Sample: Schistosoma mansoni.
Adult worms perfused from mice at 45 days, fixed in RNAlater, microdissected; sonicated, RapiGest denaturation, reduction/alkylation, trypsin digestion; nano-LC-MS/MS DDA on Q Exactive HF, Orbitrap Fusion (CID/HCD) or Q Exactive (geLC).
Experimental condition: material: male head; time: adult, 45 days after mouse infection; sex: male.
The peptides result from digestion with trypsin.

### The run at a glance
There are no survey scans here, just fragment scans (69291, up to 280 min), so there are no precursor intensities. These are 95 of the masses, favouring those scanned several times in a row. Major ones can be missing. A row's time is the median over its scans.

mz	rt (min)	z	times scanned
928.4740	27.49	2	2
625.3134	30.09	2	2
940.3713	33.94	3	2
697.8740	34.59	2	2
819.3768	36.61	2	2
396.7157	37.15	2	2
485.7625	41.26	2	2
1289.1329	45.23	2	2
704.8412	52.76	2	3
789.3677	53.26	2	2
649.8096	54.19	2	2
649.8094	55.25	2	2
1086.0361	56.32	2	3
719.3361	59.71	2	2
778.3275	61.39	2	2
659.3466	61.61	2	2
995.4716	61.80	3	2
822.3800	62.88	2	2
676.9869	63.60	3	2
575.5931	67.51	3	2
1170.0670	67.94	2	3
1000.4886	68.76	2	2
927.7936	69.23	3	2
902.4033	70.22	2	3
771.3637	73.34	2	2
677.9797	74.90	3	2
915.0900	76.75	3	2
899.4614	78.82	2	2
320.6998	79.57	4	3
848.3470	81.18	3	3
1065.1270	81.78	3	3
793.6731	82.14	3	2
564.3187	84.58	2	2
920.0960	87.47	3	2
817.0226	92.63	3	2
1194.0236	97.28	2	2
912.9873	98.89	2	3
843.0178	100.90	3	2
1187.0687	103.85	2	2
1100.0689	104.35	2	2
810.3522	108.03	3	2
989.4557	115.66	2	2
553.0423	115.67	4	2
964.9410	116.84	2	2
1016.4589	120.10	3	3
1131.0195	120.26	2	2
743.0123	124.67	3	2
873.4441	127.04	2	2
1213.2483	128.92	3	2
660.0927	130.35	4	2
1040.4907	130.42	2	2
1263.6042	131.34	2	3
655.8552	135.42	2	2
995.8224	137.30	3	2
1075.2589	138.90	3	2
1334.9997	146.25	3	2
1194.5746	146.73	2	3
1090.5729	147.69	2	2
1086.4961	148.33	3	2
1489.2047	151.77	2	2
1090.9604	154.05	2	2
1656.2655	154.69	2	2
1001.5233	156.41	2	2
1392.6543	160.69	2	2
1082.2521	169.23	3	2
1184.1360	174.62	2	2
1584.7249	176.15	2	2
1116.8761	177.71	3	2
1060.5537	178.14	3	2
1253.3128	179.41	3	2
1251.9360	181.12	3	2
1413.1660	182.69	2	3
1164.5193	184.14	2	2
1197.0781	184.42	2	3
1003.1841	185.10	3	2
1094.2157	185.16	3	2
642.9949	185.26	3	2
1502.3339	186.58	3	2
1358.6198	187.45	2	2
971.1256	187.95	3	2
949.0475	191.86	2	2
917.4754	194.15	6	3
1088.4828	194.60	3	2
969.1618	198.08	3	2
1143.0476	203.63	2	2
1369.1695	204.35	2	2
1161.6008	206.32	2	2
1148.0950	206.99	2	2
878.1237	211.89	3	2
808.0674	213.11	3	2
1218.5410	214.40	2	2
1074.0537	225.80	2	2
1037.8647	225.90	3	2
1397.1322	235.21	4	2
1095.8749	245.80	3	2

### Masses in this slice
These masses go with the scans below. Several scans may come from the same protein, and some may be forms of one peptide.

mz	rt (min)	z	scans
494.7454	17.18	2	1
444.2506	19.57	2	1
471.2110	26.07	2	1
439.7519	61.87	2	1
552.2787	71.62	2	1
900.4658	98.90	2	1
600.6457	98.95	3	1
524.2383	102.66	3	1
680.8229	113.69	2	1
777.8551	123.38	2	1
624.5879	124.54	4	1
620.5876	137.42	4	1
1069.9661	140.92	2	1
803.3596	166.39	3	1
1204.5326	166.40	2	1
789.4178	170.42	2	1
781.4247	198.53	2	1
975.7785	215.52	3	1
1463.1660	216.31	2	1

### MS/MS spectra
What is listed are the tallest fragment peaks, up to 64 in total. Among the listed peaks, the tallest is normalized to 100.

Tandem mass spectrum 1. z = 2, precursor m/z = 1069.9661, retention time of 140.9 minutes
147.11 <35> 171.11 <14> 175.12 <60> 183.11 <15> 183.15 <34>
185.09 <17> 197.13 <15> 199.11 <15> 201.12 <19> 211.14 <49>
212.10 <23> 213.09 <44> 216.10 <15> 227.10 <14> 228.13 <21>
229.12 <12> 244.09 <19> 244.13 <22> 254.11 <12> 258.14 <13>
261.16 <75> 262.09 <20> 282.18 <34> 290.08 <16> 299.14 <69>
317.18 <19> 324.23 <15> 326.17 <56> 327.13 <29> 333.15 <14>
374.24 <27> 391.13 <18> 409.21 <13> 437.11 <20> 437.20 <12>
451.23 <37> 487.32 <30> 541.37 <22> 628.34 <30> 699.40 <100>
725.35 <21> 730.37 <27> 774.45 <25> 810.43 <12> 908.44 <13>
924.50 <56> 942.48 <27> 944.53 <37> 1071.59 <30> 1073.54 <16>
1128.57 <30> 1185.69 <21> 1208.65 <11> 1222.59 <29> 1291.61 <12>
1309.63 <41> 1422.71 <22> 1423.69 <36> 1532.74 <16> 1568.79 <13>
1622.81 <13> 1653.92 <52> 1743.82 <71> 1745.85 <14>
Call: YYTC(+57.02)EM(+15.99)FWNEPDLINK
Confidence: confident, 99%
Marked peaks: 147.11 = y1, 244.13 = y2-NH3, 261.16 = y2, 299.14 = a2, 326.17 = int(PDL), 327.13 = b2, 374.24 = y3, 391.13 = int(TC(+57.02)E), 437.11 = int(C(+57.02)EM(+15.99)), 487.32 = y4, 699.40 = y6, 810.43 = y7-H2O, 942.48 = y8, 1128.57 = y9

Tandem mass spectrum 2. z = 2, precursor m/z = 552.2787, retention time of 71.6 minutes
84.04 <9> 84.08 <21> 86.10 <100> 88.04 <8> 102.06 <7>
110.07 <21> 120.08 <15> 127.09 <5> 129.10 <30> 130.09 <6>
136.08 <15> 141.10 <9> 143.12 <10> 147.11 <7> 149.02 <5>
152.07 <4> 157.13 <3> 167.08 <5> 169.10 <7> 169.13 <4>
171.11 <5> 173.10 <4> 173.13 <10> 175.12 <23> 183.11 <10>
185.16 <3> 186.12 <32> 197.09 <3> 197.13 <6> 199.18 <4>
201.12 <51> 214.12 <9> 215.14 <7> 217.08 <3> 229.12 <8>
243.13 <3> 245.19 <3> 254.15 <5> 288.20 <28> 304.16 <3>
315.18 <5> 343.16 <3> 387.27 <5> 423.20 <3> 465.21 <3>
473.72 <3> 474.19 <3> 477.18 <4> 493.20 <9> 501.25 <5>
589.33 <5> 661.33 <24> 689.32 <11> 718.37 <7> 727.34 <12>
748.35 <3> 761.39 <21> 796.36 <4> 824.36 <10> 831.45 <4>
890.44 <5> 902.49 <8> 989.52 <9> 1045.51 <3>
Call: NVEPNFDIR
Confidence: confident, 99%
Marked peaks: 84.04 = immonium E-H2O, 86.10 = immonium L/I, 88.04 = immonium D, 102.06 = immonium E, 120.08 = immonium F, 175.12 = y1, 186.12 = a2, 197.09 = b2-NH3, 214.12 = b2, 288.20 = y2, 343.16 = b3, 761.39 = y6, 890.44 = y7

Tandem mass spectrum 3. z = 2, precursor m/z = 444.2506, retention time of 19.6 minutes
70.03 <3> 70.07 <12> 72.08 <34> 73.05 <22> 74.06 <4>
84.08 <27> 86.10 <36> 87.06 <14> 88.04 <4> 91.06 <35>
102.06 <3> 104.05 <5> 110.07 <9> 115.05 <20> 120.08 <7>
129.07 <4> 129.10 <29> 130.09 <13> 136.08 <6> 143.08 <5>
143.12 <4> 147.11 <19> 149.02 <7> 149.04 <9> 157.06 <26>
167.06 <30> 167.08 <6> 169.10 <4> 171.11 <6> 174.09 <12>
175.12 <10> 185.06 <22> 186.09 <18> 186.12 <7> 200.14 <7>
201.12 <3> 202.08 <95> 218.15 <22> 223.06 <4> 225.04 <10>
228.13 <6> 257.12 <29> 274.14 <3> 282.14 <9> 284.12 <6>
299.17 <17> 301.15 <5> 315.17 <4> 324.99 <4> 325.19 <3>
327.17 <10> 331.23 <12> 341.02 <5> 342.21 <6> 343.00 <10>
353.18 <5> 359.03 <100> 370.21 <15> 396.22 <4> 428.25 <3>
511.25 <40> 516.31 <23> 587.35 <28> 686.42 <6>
Call: SNVAANLAK
Confidence: confident, 99%
Marked peaks: 72.08 = immonium V, 84.08 = immonium K-NH3, 86.10 = immonium L/I, 87.06 = immonium N, 129.10 = y1-H2O, 130.09 = y1-NH3, 147.11 = y1, 174.09 = a2, 185.06 = b2-NH3, 200.14 = y2-H2O, 201.12 = y2-NH3, 202.08 = b2, 218.15 = y2, 257.12 = int(AAN), 284.12 = b3-NH3, 299.17 = int(ANL), 301.15 = b3, 331.23 = y3, 370.21 = int(AANL), 428.25 = y4-NH3, 516.31 = y5, 587.35 = y6, 686.42 = y7

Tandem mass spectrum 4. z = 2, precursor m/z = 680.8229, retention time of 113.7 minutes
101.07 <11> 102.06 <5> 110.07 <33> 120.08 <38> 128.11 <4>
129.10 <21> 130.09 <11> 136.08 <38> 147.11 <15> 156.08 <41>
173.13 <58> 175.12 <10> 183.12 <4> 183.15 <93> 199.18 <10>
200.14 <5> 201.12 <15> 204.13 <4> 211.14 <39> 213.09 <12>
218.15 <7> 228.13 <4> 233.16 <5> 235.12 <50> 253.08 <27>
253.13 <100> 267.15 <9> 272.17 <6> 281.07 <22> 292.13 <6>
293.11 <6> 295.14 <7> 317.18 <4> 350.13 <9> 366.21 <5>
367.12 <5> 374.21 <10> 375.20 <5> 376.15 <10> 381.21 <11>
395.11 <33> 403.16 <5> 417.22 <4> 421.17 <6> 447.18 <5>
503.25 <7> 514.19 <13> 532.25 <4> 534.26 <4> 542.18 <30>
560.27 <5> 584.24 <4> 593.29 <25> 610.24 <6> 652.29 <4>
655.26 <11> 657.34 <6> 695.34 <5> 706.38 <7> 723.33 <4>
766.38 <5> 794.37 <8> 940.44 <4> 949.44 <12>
Call: C(+39.99)HNFLLPDYAK
Confidence: likely, 75%
Marked peaks: 110.07 = immonium H, 120.08 = immonium F, 129.10 = y1-H2O, 130.09 = y1-NH3, 136.08 = immonium Y, 147.11 = y1, 200.14 = y2-H2O, 201.12 = y2-NH3, 218.15 = y2, 253.08 = a2, 281.07 = b2, 350.13 = int(DYA), 367.12 = a3, 375.20 = int(NFL), 376.15 = int(PDY), 381.21 = y3, 395.11 = b3, 514.19 = a4, 542.18 = b4, 593.29 = y5, 655.26 = b5, 706.38 = y6

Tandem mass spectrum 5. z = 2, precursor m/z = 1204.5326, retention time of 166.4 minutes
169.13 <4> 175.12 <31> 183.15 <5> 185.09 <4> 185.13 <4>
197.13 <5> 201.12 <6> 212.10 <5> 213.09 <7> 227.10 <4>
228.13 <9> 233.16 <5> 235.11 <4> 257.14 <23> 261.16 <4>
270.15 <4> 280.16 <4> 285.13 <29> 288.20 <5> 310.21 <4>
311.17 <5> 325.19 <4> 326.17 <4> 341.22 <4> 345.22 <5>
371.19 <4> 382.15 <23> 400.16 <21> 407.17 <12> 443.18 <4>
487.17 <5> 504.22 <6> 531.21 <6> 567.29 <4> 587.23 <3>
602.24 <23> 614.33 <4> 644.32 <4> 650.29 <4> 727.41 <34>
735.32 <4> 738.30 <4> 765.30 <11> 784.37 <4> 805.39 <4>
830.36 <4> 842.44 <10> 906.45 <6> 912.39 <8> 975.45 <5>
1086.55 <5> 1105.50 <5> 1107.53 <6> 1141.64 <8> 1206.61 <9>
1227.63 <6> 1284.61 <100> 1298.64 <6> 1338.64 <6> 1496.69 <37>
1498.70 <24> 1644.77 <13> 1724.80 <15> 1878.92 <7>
Call: HFDMAYFPDPTEDDIYIYR
Confidence: confident, 99%
Marked peaks: 175.12 = y1, 185.09 = int(PD-CO), 213.09 = int(PD), 235.11 = int(AY), 257.14 = a2, 285.13 = b2, 382.15 = b3-H2O, 400.16 = b3, 531.21 = b4, 602.24 = b5, 614.33 = y4, 727.41 = y5, 765.30 = b6, 842.44 = y6, 912.39 = b7, 1284.61 = y10, 1496.69 = y12

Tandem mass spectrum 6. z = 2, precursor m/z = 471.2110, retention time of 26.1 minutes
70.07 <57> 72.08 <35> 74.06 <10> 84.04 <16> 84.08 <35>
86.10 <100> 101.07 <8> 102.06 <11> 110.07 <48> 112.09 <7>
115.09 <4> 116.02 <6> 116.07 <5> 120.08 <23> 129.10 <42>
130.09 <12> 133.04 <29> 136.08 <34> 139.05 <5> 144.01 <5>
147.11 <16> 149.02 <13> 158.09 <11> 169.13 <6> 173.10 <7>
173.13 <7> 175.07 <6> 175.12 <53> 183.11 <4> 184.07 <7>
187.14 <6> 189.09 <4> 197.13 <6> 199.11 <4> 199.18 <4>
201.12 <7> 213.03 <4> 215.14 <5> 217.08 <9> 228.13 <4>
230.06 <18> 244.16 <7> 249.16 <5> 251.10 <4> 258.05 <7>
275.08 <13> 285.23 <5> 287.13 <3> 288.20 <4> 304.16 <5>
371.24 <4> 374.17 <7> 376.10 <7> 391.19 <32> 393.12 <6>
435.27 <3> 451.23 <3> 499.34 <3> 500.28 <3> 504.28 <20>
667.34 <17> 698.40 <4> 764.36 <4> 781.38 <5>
Call: C(+57.02)NYLSER
Confidence: confident, 99%
Marked peaks: 84.04 = immonium E-H2O, 86.10 = immonium L/I, 102.06 = immonium E, 112.09 = immonium R-NH3, 133.04 = a1, 136.08 = immonium Y, 158.09 = y1-NH3, 175.12 = y1, 258.05 = b2-NH3, 275.08 = b2, 287.13 = y2-NH3, 304.16 = y2, 374.17 = y3-NH3, 391.19 = y3, 504.28 = y4, 667.34 = y5, 764.36 = y6-NH3, 781.38 = y6

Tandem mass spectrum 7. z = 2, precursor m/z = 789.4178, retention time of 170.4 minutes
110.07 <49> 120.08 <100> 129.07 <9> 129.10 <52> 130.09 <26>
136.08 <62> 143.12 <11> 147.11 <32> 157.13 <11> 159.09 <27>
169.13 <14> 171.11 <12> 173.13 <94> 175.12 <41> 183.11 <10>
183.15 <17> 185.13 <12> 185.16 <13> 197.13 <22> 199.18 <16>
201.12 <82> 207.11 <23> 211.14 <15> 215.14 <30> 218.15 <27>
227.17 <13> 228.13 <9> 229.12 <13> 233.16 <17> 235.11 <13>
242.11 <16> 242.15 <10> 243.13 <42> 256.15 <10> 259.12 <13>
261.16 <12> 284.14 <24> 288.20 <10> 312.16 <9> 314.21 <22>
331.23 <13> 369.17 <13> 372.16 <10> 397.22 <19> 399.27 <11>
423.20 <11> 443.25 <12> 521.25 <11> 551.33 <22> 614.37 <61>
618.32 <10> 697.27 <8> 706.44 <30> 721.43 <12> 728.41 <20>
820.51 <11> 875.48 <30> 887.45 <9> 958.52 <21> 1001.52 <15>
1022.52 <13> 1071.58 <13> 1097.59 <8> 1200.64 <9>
Call: SILEIM(+15.99)FNPWIAK
Confidence: probable, 90%
Marked peaks: 120.08 = immonium F, 129.10 = y1-H2O, 130.09 = y1-NH3, 147.11 = y1, 159.09 = immonium W, 173.13 = a2, 183.11 = b2-H2O, 201.12 = b2, 218.15 = y2, 314.21 = b3, 331.23 = y3, 397.22 = int(PWI), 443.25 = b4, 614.37 = y5, 728.41 = y6, 875.48 = y7, 1022.52 = y8, 1200.64 = y10-CH4SO

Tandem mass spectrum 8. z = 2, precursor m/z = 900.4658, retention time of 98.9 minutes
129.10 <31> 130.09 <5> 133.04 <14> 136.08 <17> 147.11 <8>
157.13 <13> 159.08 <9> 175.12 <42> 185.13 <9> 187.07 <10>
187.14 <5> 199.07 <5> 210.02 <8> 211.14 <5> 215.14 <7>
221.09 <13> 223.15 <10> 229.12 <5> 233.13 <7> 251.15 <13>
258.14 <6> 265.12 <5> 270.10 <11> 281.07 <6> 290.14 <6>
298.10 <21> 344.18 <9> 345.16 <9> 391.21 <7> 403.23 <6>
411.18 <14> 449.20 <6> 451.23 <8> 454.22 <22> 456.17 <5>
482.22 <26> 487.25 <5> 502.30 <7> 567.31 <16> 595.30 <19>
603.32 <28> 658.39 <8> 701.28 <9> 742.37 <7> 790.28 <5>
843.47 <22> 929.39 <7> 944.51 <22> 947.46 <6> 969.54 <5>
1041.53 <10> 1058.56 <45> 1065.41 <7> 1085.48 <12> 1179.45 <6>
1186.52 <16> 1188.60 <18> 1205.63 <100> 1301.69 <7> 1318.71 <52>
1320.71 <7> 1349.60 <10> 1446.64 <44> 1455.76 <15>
Call: ALC(+57.02)HLFNTGQGVVIDR
Confidence: confident, 99%
Marked peaks: 133.04 = immonium C(cam), 157.13 = a2, 159.08 = int(TG), 175.12 = y1, 185.13 = b2, 223.15 = int(HL-CO), 229.12 = int(ID), 251.15 = int(HL), 270.10 = int(C(+57.02)H-CO), 290.14 = y2, 298.10 = int(C(+57.02)H), 345.16 = b3, 403.23 = y3, 411.18 = int(LC(+57.02)H), 454.22 = a4, 482.22 = b4, 502.30 = y4, 567.31 = a5, 595.30 = b5, 603.32 = y11²⁺, 658.39 = y6, 742.37 = b6, 843.47 = y8, 944.51 = y9, 1041.53 = y10-NH3, 1058.56 = y10, 1188.60 = y11-NH3, 1205.63 = y11, 1301.69 = y12-NH3, 1318.71 = y12, 1455.76 = y13

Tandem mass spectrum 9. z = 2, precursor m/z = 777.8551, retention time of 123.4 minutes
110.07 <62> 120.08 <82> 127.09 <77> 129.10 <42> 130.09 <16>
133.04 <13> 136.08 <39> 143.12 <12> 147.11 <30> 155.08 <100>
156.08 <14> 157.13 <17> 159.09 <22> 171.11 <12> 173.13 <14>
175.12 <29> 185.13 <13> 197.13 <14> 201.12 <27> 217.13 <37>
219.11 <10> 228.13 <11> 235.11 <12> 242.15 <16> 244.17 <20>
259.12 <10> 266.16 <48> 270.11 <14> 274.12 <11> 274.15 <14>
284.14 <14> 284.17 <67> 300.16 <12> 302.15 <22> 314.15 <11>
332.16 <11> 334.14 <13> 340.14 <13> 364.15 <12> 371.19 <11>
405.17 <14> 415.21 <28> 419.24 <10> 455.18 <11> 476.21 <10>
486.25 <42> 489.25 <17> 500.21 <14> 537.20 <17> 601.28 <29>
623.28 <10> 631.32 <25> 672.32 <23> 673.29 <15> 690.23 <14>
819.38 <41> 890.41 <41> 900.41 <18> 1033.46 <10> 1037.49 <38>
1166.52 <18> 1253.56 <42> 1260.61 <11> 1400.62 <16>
Call: GPFSEFAFADAMHK
Confidence: confident, 99%
Marked peaks: 120.08 = immonium F, 127.09 = a2, 129.10 = y1-H2O, 130.09 = y1-NH3, 147.11 = y1, 155.08 = b2, 219.11 = int(FA), 235.11 = int(FS), 266.16 = y2-H2O, 274.15 = a3, 284.14 = b3-H2O, 284.17 = y2, 302.15 = b3, 314.15 = int(PFS-H2O), 332.16 = int(PFS), 334.14 = int(FAD), 340.14 = int(AMH), 364.15 = int(FSE), 405.17 = int(AFAD), 415.21 = y3, 486.25 = y4, 500.21 = b5-H2O, 601.28 = y5, 672.32 = y6, 819.38 = y7, 890.41 = y8, 1037.49 = y9, 1166.52 = y10, 1253.56 = y11, 1400.62 = y12

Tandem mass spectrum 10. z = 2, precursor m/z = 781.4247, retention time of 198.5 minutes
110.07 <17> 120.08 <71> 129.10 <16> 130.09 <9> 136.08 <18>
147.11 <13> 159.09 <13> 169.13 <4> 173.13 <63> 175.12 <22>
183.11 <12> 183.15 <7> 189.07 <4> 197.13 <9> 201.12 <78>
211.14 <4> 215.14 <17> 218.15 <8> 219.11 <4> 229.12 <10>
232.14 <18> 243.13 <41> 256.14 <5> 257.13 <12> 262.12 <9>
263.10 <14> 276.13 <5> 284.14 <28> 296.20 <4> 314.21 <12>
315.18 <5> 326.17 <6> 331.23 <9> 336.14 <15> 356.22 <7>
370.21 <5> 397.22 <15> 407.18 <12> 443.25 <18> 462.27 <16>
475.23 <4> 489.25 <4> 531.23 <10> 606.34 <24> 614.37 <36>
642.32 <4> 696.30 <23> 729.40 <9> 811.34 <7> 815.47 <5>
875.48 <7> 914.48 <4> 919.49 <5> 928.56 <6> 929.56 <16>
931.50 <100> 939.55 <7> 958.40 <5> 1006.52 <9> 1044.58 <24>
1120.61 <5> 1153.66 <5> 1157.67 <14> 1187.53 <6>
Against scan 7, this peptide measures about 15.99 Da lighter. Recurring here: that scan's b2, b3, b4, y1, y2, y3, y5 and y7. Shifted by that mass: scan 7's y8 to 1006.52.
Call: SILEIMFNPWIAK
Confidence: confident, 99%
Marked peaks: 120.08 = immonium F, 129.10 = y1-H2O, 130.09 = y1-NH3, 147.11 = y1, 159.09 = immonium W, 173.13 = a2, 183.11 = b2-H2O, 201.12 = b2, 218.15 = y2, 296.20 = b3-H2O, 314.21 = b3, 331.23 = y3, 356.22 = int(ILE), 397.22 = int(PWI), 443.25 = b4, 614.37 = y5, 729.40 = y12-NH3²⁺, 875.48 = y7, 1006.52 = y8

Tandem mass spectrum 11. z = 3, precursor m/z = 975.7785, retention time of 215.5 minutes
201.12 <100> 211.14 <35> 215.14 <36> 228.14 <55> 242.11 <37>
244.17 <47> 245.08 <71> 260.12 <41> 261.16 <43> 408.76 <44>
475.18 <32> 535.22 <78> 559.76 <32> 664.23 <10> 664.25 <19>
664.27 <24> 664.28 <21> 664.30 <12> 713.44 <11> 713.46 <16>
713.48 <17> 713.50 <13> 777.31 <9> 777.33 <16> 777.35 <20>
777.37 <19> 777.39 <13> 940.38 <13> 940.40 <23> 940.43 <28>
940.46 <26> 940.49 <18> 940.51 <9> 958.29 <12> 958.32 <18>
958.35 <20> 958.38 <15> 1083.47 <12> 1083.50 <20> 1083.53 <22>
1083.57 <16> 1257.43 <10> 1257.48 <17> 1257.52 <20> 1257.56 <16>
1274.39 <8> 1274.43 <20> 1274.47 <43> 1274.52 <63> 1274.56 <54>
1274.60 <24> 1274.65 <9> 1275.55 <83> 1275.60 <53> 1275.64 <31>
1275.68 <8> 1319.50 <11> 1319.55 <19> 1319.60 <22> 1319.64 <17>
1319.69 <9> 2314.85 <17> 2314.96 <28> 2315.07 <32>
Call: NLTDEFLNAYEDILGNYYIENMDR
Confidence: probable, 90%
Marked peaks: 228.14 = b2, 535.22 = y4, 664.27 = y5, 777.35 = y6, 940.43 = y7, 1257.52 = y10-NH3, 1274.56 = y10, 1275.55 = y10 isotope

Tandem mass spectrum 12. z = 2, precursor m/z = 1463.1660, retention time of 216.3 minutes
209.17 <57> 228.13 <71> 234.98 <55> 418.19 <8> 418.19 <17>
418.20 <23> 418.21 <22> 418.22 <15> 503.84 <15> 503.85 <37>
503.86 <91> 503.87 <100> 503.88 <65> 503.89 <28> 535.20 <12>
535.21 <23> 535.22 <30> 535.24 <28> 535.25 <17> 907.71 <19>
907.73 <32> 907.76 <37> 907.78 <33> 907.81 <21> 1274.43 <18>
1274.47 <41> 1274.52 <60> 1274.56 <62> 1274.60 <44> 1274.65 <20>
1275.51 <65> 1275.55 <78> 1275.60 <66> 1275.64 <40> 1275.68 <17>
Same neutral mass as scan 11, in a different charge state. Recurring here: scan 11's b2, y4 and y10.
Call: NLTDEFLNAYEDILGNYYIENMDR
Confidence: possible, 60%
Marked peaks: 228.13 = b2, 535.22 = y4, 1274.56 = y10

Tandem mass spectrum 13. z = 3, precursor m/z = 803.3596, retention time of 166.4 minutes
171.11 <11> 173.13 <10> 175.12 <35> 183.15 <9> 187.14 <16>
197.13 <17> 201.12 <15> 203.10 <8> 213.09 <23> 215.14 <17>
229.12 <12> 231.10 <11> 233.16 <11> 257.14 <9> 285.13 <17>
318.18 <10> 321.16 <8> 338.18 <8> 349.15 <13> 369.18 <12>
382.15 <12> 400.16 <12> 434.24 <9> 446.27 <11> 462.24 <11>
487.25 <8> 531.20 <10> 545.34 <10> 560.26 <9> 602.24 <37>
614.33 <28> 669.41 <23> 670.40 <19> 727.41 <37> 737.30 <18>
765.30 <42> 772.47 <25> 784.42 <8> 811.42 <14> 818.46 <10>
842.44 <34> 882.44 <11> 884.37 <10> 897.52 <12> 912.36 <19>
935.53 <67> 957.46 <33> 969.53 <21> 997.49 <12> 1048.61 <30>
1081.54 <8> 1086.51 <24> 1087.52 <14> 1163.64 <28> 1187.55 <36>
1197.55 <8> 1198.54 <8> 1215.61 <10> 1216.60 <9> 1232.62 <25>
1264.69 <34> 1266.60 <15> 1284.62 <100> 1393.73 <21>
The same neutral mass as scan 5, in a different charge state and at about the same time. Shared peaks include scan 5's b4, b5, b6, y1, y4, y5, y6 and y10.
Call: HFDMAYFPDPTEDDIYIYR
Confidence: confident, 99%
Marked peaks: 175.12 = y1, 201.12 = int(DI-CO), 203.10 = int(TE-CO), 213.09 = int(PD), 229.12 = int(DI), 231.10 = int(TE), 257.14 = a2, 285.13 = b2, 321.16 = y2-NH3, 338.18 = y2, 382.15 = b3-H2O, 400.16 = b3, 434.24 = y3-NH3, 531.20 = b4, 602.24 = b5, 614.33 = y4, 727.41 = y5, 737.30 = a6, 765.30 = b6, 842.44 = y6, 884.37 = a7, 912.36 = b7, 957.46 = y7, 1086.51 = y8, 1187.55 = y9, 1266.60 = y10-H2O, 1284.62 = y10

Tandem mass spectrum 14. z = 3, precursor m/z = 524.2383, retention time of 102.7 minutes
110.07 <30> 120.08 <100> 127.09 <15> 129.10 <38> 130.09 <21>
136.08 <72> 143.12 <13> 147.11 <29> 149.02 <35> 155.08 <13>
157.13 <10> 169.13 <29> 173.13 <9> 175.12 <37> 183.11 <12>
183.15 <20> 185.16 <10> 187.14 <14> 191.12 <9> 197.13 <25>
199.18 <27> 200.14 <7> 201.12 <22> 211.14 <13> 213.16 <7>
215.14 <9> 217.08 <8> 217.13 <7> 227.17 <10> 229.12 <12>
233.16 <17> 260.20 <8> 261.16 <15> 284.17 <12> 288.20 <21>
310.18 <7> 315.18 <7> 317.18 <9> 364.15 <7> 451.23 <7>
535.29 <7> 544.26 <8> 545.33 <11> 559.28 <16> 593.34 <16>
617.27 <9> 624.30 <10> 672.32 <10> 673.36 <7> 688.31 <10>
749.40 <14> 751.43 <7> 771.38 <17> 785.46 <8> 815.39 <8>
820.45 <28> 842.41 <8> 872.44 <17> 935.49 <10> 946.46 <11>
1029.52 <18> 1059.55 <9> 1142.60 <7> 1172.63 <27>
Against scan 9, the neutral mass is about 16.00 Da heavier. Recurring here: that scan's b2, y1 and y2. Shifted by that mass: that scan's y5 to 617.27, y6 to 688.31.
Call: GPFSEFAFADAM(+15.99)HK
Confidence: probable, 90%
Marked peaks: 110.07 = immonium H, 120.08 = immonium F, 127.09 = a2, 129.10 = y1-H2O, 130.09 = y1-NH3, 147.11 = y1, 155.08 = b2, 284.17 = y2, 364.15 = int(FSE), 617.27 = y5, 688.31 = y6, 842.41 = y8-CH4SO

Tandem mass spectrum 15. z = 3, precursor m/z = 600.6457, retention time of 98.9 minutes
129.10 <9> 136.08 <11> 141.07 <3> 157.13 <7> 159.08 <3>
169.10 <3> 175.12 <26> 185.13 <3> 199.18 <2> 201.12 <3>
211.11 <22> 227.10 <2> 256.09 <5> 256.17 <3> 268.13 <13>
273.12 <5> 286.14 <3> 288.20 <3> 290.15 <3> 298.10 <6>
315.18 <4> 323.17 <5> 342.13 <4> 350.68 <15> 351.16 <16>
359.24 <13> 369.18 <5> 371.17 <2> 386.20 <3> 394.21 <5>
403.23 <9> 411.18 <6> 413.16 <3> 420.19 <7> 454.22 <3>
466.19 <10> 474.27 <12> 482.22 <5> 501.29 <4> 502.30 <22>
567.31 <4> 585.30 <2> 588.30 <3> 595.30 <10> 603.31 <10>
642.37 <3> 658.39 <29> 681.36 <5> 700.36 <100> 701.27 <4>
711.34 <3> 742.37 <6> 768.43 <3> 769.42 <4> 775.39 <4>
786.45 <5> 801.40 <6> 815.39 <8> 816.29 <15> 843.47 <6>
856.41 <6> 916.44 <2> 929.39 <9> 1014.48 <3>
Same neutral mass as scan 8, in a different charge state and at about the same time. Shared peaks include that scan's b5, b6, y1, y2, y3, y4, y6 and y8.
Call: ALC(+57.02)HLFNTGQGVVIDR
Confidence: confident, 99%
Marked peaks: 157.13 = a2, 175.12 = y1, 185.13 = b2, 256.17 = int(GVV), 273.12 = y2-NH3, 290.15 = y2, 386.20 = y3-NH3, 403.23 = y3, 411.18 = int(LC(+57.02)H), 420.19 = int(FNTG), 454.22 = a4, 482.22 = b4, 502.30 = y4, 567.31 = a5, 595.30 = b5, 658.39 = y6, 742.37 = b6, 768.43 = y7-H2O, 769.42 = y7-NH3, 786.45 = y7, 843.47 = y8, 856.41 = b7, 1014.48 = b9

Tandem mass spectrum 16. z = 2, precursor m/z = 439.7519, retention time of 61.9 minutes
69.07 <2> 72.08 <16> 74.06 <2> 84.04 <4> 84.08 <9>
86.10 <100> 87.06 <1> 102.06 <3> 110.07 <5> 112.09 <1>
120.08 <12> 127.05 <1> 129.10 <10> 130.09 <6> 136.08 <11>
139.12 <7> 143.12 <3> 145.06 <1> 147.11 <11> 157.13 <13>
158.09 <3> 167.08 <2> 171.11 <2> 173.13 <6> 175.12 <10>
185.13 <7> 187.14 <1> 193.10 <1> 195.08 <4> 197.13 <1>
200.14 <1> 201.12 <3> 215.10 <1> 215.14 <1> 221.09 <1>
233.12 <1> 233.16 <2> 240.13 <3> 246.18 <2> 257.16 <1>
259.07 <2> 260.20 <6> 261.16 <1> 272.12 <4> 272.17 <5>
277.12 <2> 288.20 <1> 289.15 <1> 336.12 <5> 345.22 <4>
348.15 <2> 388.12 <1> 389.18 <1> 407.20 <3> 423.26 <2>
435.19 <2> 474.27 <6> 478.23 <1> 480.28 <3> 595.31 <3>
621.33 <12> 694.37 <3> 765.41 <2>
Call: LAVDGYIK
Confidence: confident, 99%
Marked peaks: 72.08 = immonium V, 84.08 = immonium K-NH3, 86.10 = immonium L/I, 129.10 = y1-H2O, 130.09 = y1-NH3, 136.08 = immonium Y, 143.12 = int(AV-CO), 147.11 = y1, 157.13 = a2, 171.11 = int(AV), 185.13 = b2, 193.10 = int(GY-CO), 215.10 = int(VD), 221.09 = int(GY), 260.20 = y2, 272.12 = int(VDG), 289.15 = y5-H2O²⁺, 336.12 = int(DGY), 423.26 = y3, 435.19 = int(VDGY), 480.28 = y4, 595.31 = y5, 694.37 = y6, 765.41 = y7

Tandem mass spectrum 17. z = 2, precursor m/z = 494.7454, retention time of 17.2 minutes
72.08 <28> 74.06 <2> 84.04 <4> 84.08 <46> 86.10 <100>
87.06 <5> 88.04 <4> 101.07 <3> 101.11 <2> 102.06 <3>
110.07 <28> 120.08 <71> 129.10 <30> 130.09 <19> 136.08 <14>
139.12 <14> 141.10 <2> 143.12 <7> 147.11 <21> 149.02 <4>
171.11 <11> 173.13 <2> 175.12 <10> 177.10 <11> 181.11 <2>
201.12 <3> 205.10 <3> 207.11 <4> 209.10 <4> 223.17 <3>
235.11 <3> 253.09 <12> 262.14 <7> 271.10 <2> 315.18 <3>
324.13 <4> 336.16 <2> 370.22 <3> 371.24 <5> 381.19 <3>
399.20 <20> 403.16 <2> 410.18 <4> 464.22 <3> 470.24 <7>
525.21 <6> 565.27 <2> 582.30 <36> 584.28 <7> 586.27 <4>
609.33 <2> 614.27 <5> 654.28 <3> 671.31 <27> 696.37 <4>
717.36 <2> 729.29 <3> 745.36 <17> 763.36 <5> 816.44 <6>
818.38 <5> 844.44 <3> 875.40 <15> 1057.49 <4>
Call: LGFSNAHDK
Confidence: confident, 99%
Marked peaks: 84.08 = immonium K-NH3, 86.10 = immonium L/I, 87.06 = immonium N, 88.04 = immonium D, 101.11 = immonium K, 110.07 = immonium H, 120.08 = immonium F, 129.10 = y1-H2O, 130.09 = y1-NH3, 143.12 = a2, 147.11 = y1, 171.11 = b2, 177.10 = int(GF-CO), 181.11 = int(AH-CO), 205.10 = int(GF), 207.11 = int(FS-CO), 209.10 = int(AH), 235.11 = int(FS), 253.09 = int(HD), 262.14 = y2, 324.13 = int(AHD), 336.16 = y6²⁺, 381.19 = y3-H2O, 399.20 = y3, 410.18 = int(SNAH), 470.24 = y4, 584.28 = y5, 654.28 = y6-NH3, 671.31 = y6, 818.38 = y7, 875.40 = y8

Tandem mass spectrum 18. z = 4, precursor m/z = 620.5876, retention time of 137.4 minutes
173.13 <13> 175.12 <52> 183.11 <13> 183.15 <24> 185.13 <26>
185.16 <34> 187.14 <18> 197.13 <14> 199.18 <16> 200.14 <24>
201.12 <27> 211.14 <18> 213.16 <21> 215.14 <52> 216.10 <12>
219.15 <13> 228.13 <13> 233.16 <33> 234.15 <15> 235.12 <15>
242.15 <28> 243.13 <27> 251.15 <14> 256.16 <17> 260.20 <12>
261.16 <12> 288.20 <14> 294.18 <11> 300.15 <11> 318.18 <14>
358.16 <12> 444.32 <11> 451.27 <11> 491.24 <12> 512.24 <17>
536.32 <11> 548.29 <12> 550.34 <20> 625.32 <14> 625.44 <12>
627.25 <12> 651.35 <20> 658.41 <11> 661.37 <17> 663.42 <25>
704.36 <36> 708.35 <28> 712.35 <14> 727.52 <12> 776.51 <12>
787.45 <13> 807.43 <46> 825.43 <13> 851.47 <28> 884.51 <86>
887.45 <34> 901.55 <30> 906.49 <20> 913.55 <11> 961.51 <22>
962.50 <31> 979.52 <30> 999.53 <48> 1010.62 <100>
Call: QSHTMTIENLWKPHLIVYIR
Confidence: probable, 90%
Marked peaks: 175.12 = y1, 216.10 = b2, 288.20 = y2, 451.27 = y3, 550.34 = y4, 663.42 = y5, 776.51 = y6, 913.55 = y7, 1010.62 = y8

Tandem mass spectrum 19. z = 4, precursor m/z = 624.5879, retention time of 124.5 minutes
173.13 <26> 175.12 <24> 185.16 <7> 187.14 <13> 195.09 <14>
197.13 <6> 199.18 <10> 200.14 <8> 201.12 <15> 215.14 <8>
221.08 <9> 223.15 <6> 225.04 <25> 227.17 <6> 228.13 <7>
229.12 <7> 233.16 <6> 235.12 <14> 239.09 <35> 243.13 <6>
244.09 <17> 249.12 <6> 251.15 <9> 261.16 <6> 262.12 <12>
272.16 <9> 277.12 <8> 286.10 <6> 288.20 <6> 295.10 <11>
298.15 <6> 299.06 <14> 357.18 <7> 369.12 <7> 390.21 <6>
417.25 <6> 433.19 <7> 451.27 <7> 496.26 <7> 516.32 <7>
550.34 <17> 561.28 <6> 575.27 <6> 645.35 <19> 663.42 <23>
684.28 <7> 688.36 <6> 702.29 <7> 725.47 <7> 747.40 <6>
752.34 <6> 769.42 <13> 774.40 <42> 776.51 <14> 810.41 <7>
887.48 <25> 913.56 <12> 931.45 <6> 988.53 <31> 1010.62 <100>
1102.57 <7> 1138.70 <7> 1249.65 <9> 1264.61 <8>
Against scan 18, the neutral mass is about 16.00 Da heavier. Shared peaks include scan 18's y1, y2, y3, y4, y5, y6, y7 and y8.
Call: QSHTM(+15.99)TIENLWKPHLIVYIR
Confidence: confident, 99%
Marked peaks: 175.12 = y1, 288.20 = y2, 357.18 = int(IEN), 451.27 = y3, 550.34 = y4, 663.42 = y5, 684.28 = b6-H2O, 702.29 = b6, 774.40 = b19³⁺, 776.51 = y6, 913.56 = y7, 1010.62 = y8, 1138.70 = y9

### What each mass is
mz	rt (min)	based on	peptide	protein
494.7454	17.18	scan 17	LGFSNAHDK	Putative nadh-ubiquinone oxidoreductase 42 kD subunit (G4VN60)
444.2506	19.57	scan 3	SNVAANLAK	Putative nadh-ubiquinone oxidoreductase 42 kD subunit (G4VN60)
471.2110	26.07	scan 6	C(+57.02)NYLSER	Putative nadh-ubiquinone oxidoreductase 42 kD subunit (G4VN60)
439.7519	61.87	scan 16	LAVDGYIK	Putative nadh-ubiquinone oxidoreductase 42 kD subunit (G4VN60)
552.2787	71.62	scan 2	NVEPNFDIR	Putative nadh-ubiquinone oxidoreductase 42 kD subunit (G4VN60)
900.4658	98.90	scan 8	ALC(+57.02)HLFNTGQGVVIDR	Putative nadh-ubiquinone oxidoreductase 42 kD subunit (G4VN60)
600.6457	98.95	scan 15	ALC(+57.02)HLFNTGQGVVIDR	Putative nadh-ubiquinone oxidoreductase 42 kD subunit (G4VN60)
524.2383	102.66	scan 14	GPFSEFAFADAM(+15.99)HK	Putative nadh-ubiquinone oxidoreductase 42 kD subunit (G4VN60)
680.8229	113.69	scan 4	C(+39.99)HNFLLPDYAK (uncertain)	Putative nadh-ubiquinone oxidoreductase 42 kD subunit (G4VN60), if the peptide is right
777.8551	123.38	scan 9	GPFSEFAFADAMHK	Putative nadh-ubiquinone oxidoreductase 42 kD subunit (G4VN60)
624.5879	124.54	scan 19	QSHTM(+15.99)TIENLWKPHLIVYIR	Putative nadh-ubiquinone oxidoreductase 42 kD subunit (G4VN60)
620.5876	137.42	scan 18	QSHTMTIENLWKPHLIVYIR	Putative nadh-ubiquinone oxidoreductase 42 kD subunit (G4VN60)
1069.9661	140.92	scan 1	YYTC(+57.02)EM(+15.99)FWNEPDLINK	Putative nadh-ubiquinone oxidoreductase 42 kD subunit (G4VN60)
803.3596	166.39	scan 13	HFDMAYFPDPTEDDIYIYR	Putative nadh-ubiquinone oxidoreductase 42 kD subunit (G4VN60)
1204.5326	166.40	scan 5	HFDMAYFPDPTEDDIYIYR	Putative nadh-ubiquinone oxidoreductase 42 kD subunit (G4VN60)
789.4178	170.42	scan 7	SILEIM(+15.99)FNPWIAK	Putative nadh-ubiquinone oxidoreductase 42 kD subunit (G4VN60)
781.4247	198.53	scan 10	SILEIMFNPWIAK	Putative nadh-ubiquinone oxidoreductase 42 kD subunit (G4VN60)
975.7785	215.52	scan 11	NLTDEFLNAYEDILGNYYIENMDR	Putative nadh-ubiquinone oxidoreductase 42 kD subunit (G4VN60)
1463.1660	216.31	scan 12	NLTDEFLNAYEDILGNYYIENMDR (uncertain)	Putative nadh-ubiquinone oxidoreductase 42 kD subunit (G4VN60), if the peptide is right

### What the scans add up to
- Scans 1, 2, 3, 5, 6, 7, 8, 9, 10, 11, 13, 14, 15, 16, 17, 18 and 19: 12 peptides of Putative nadh-ubiquinone oxidoreductase 42 kD subunit (G4VN60). These scans cover residues 26-33, 81-117, 129-144, 165-201, 208-227, 250-273, 335-343 and 392-404 of its 418 residues. Scans 4 and 12 may belong here too.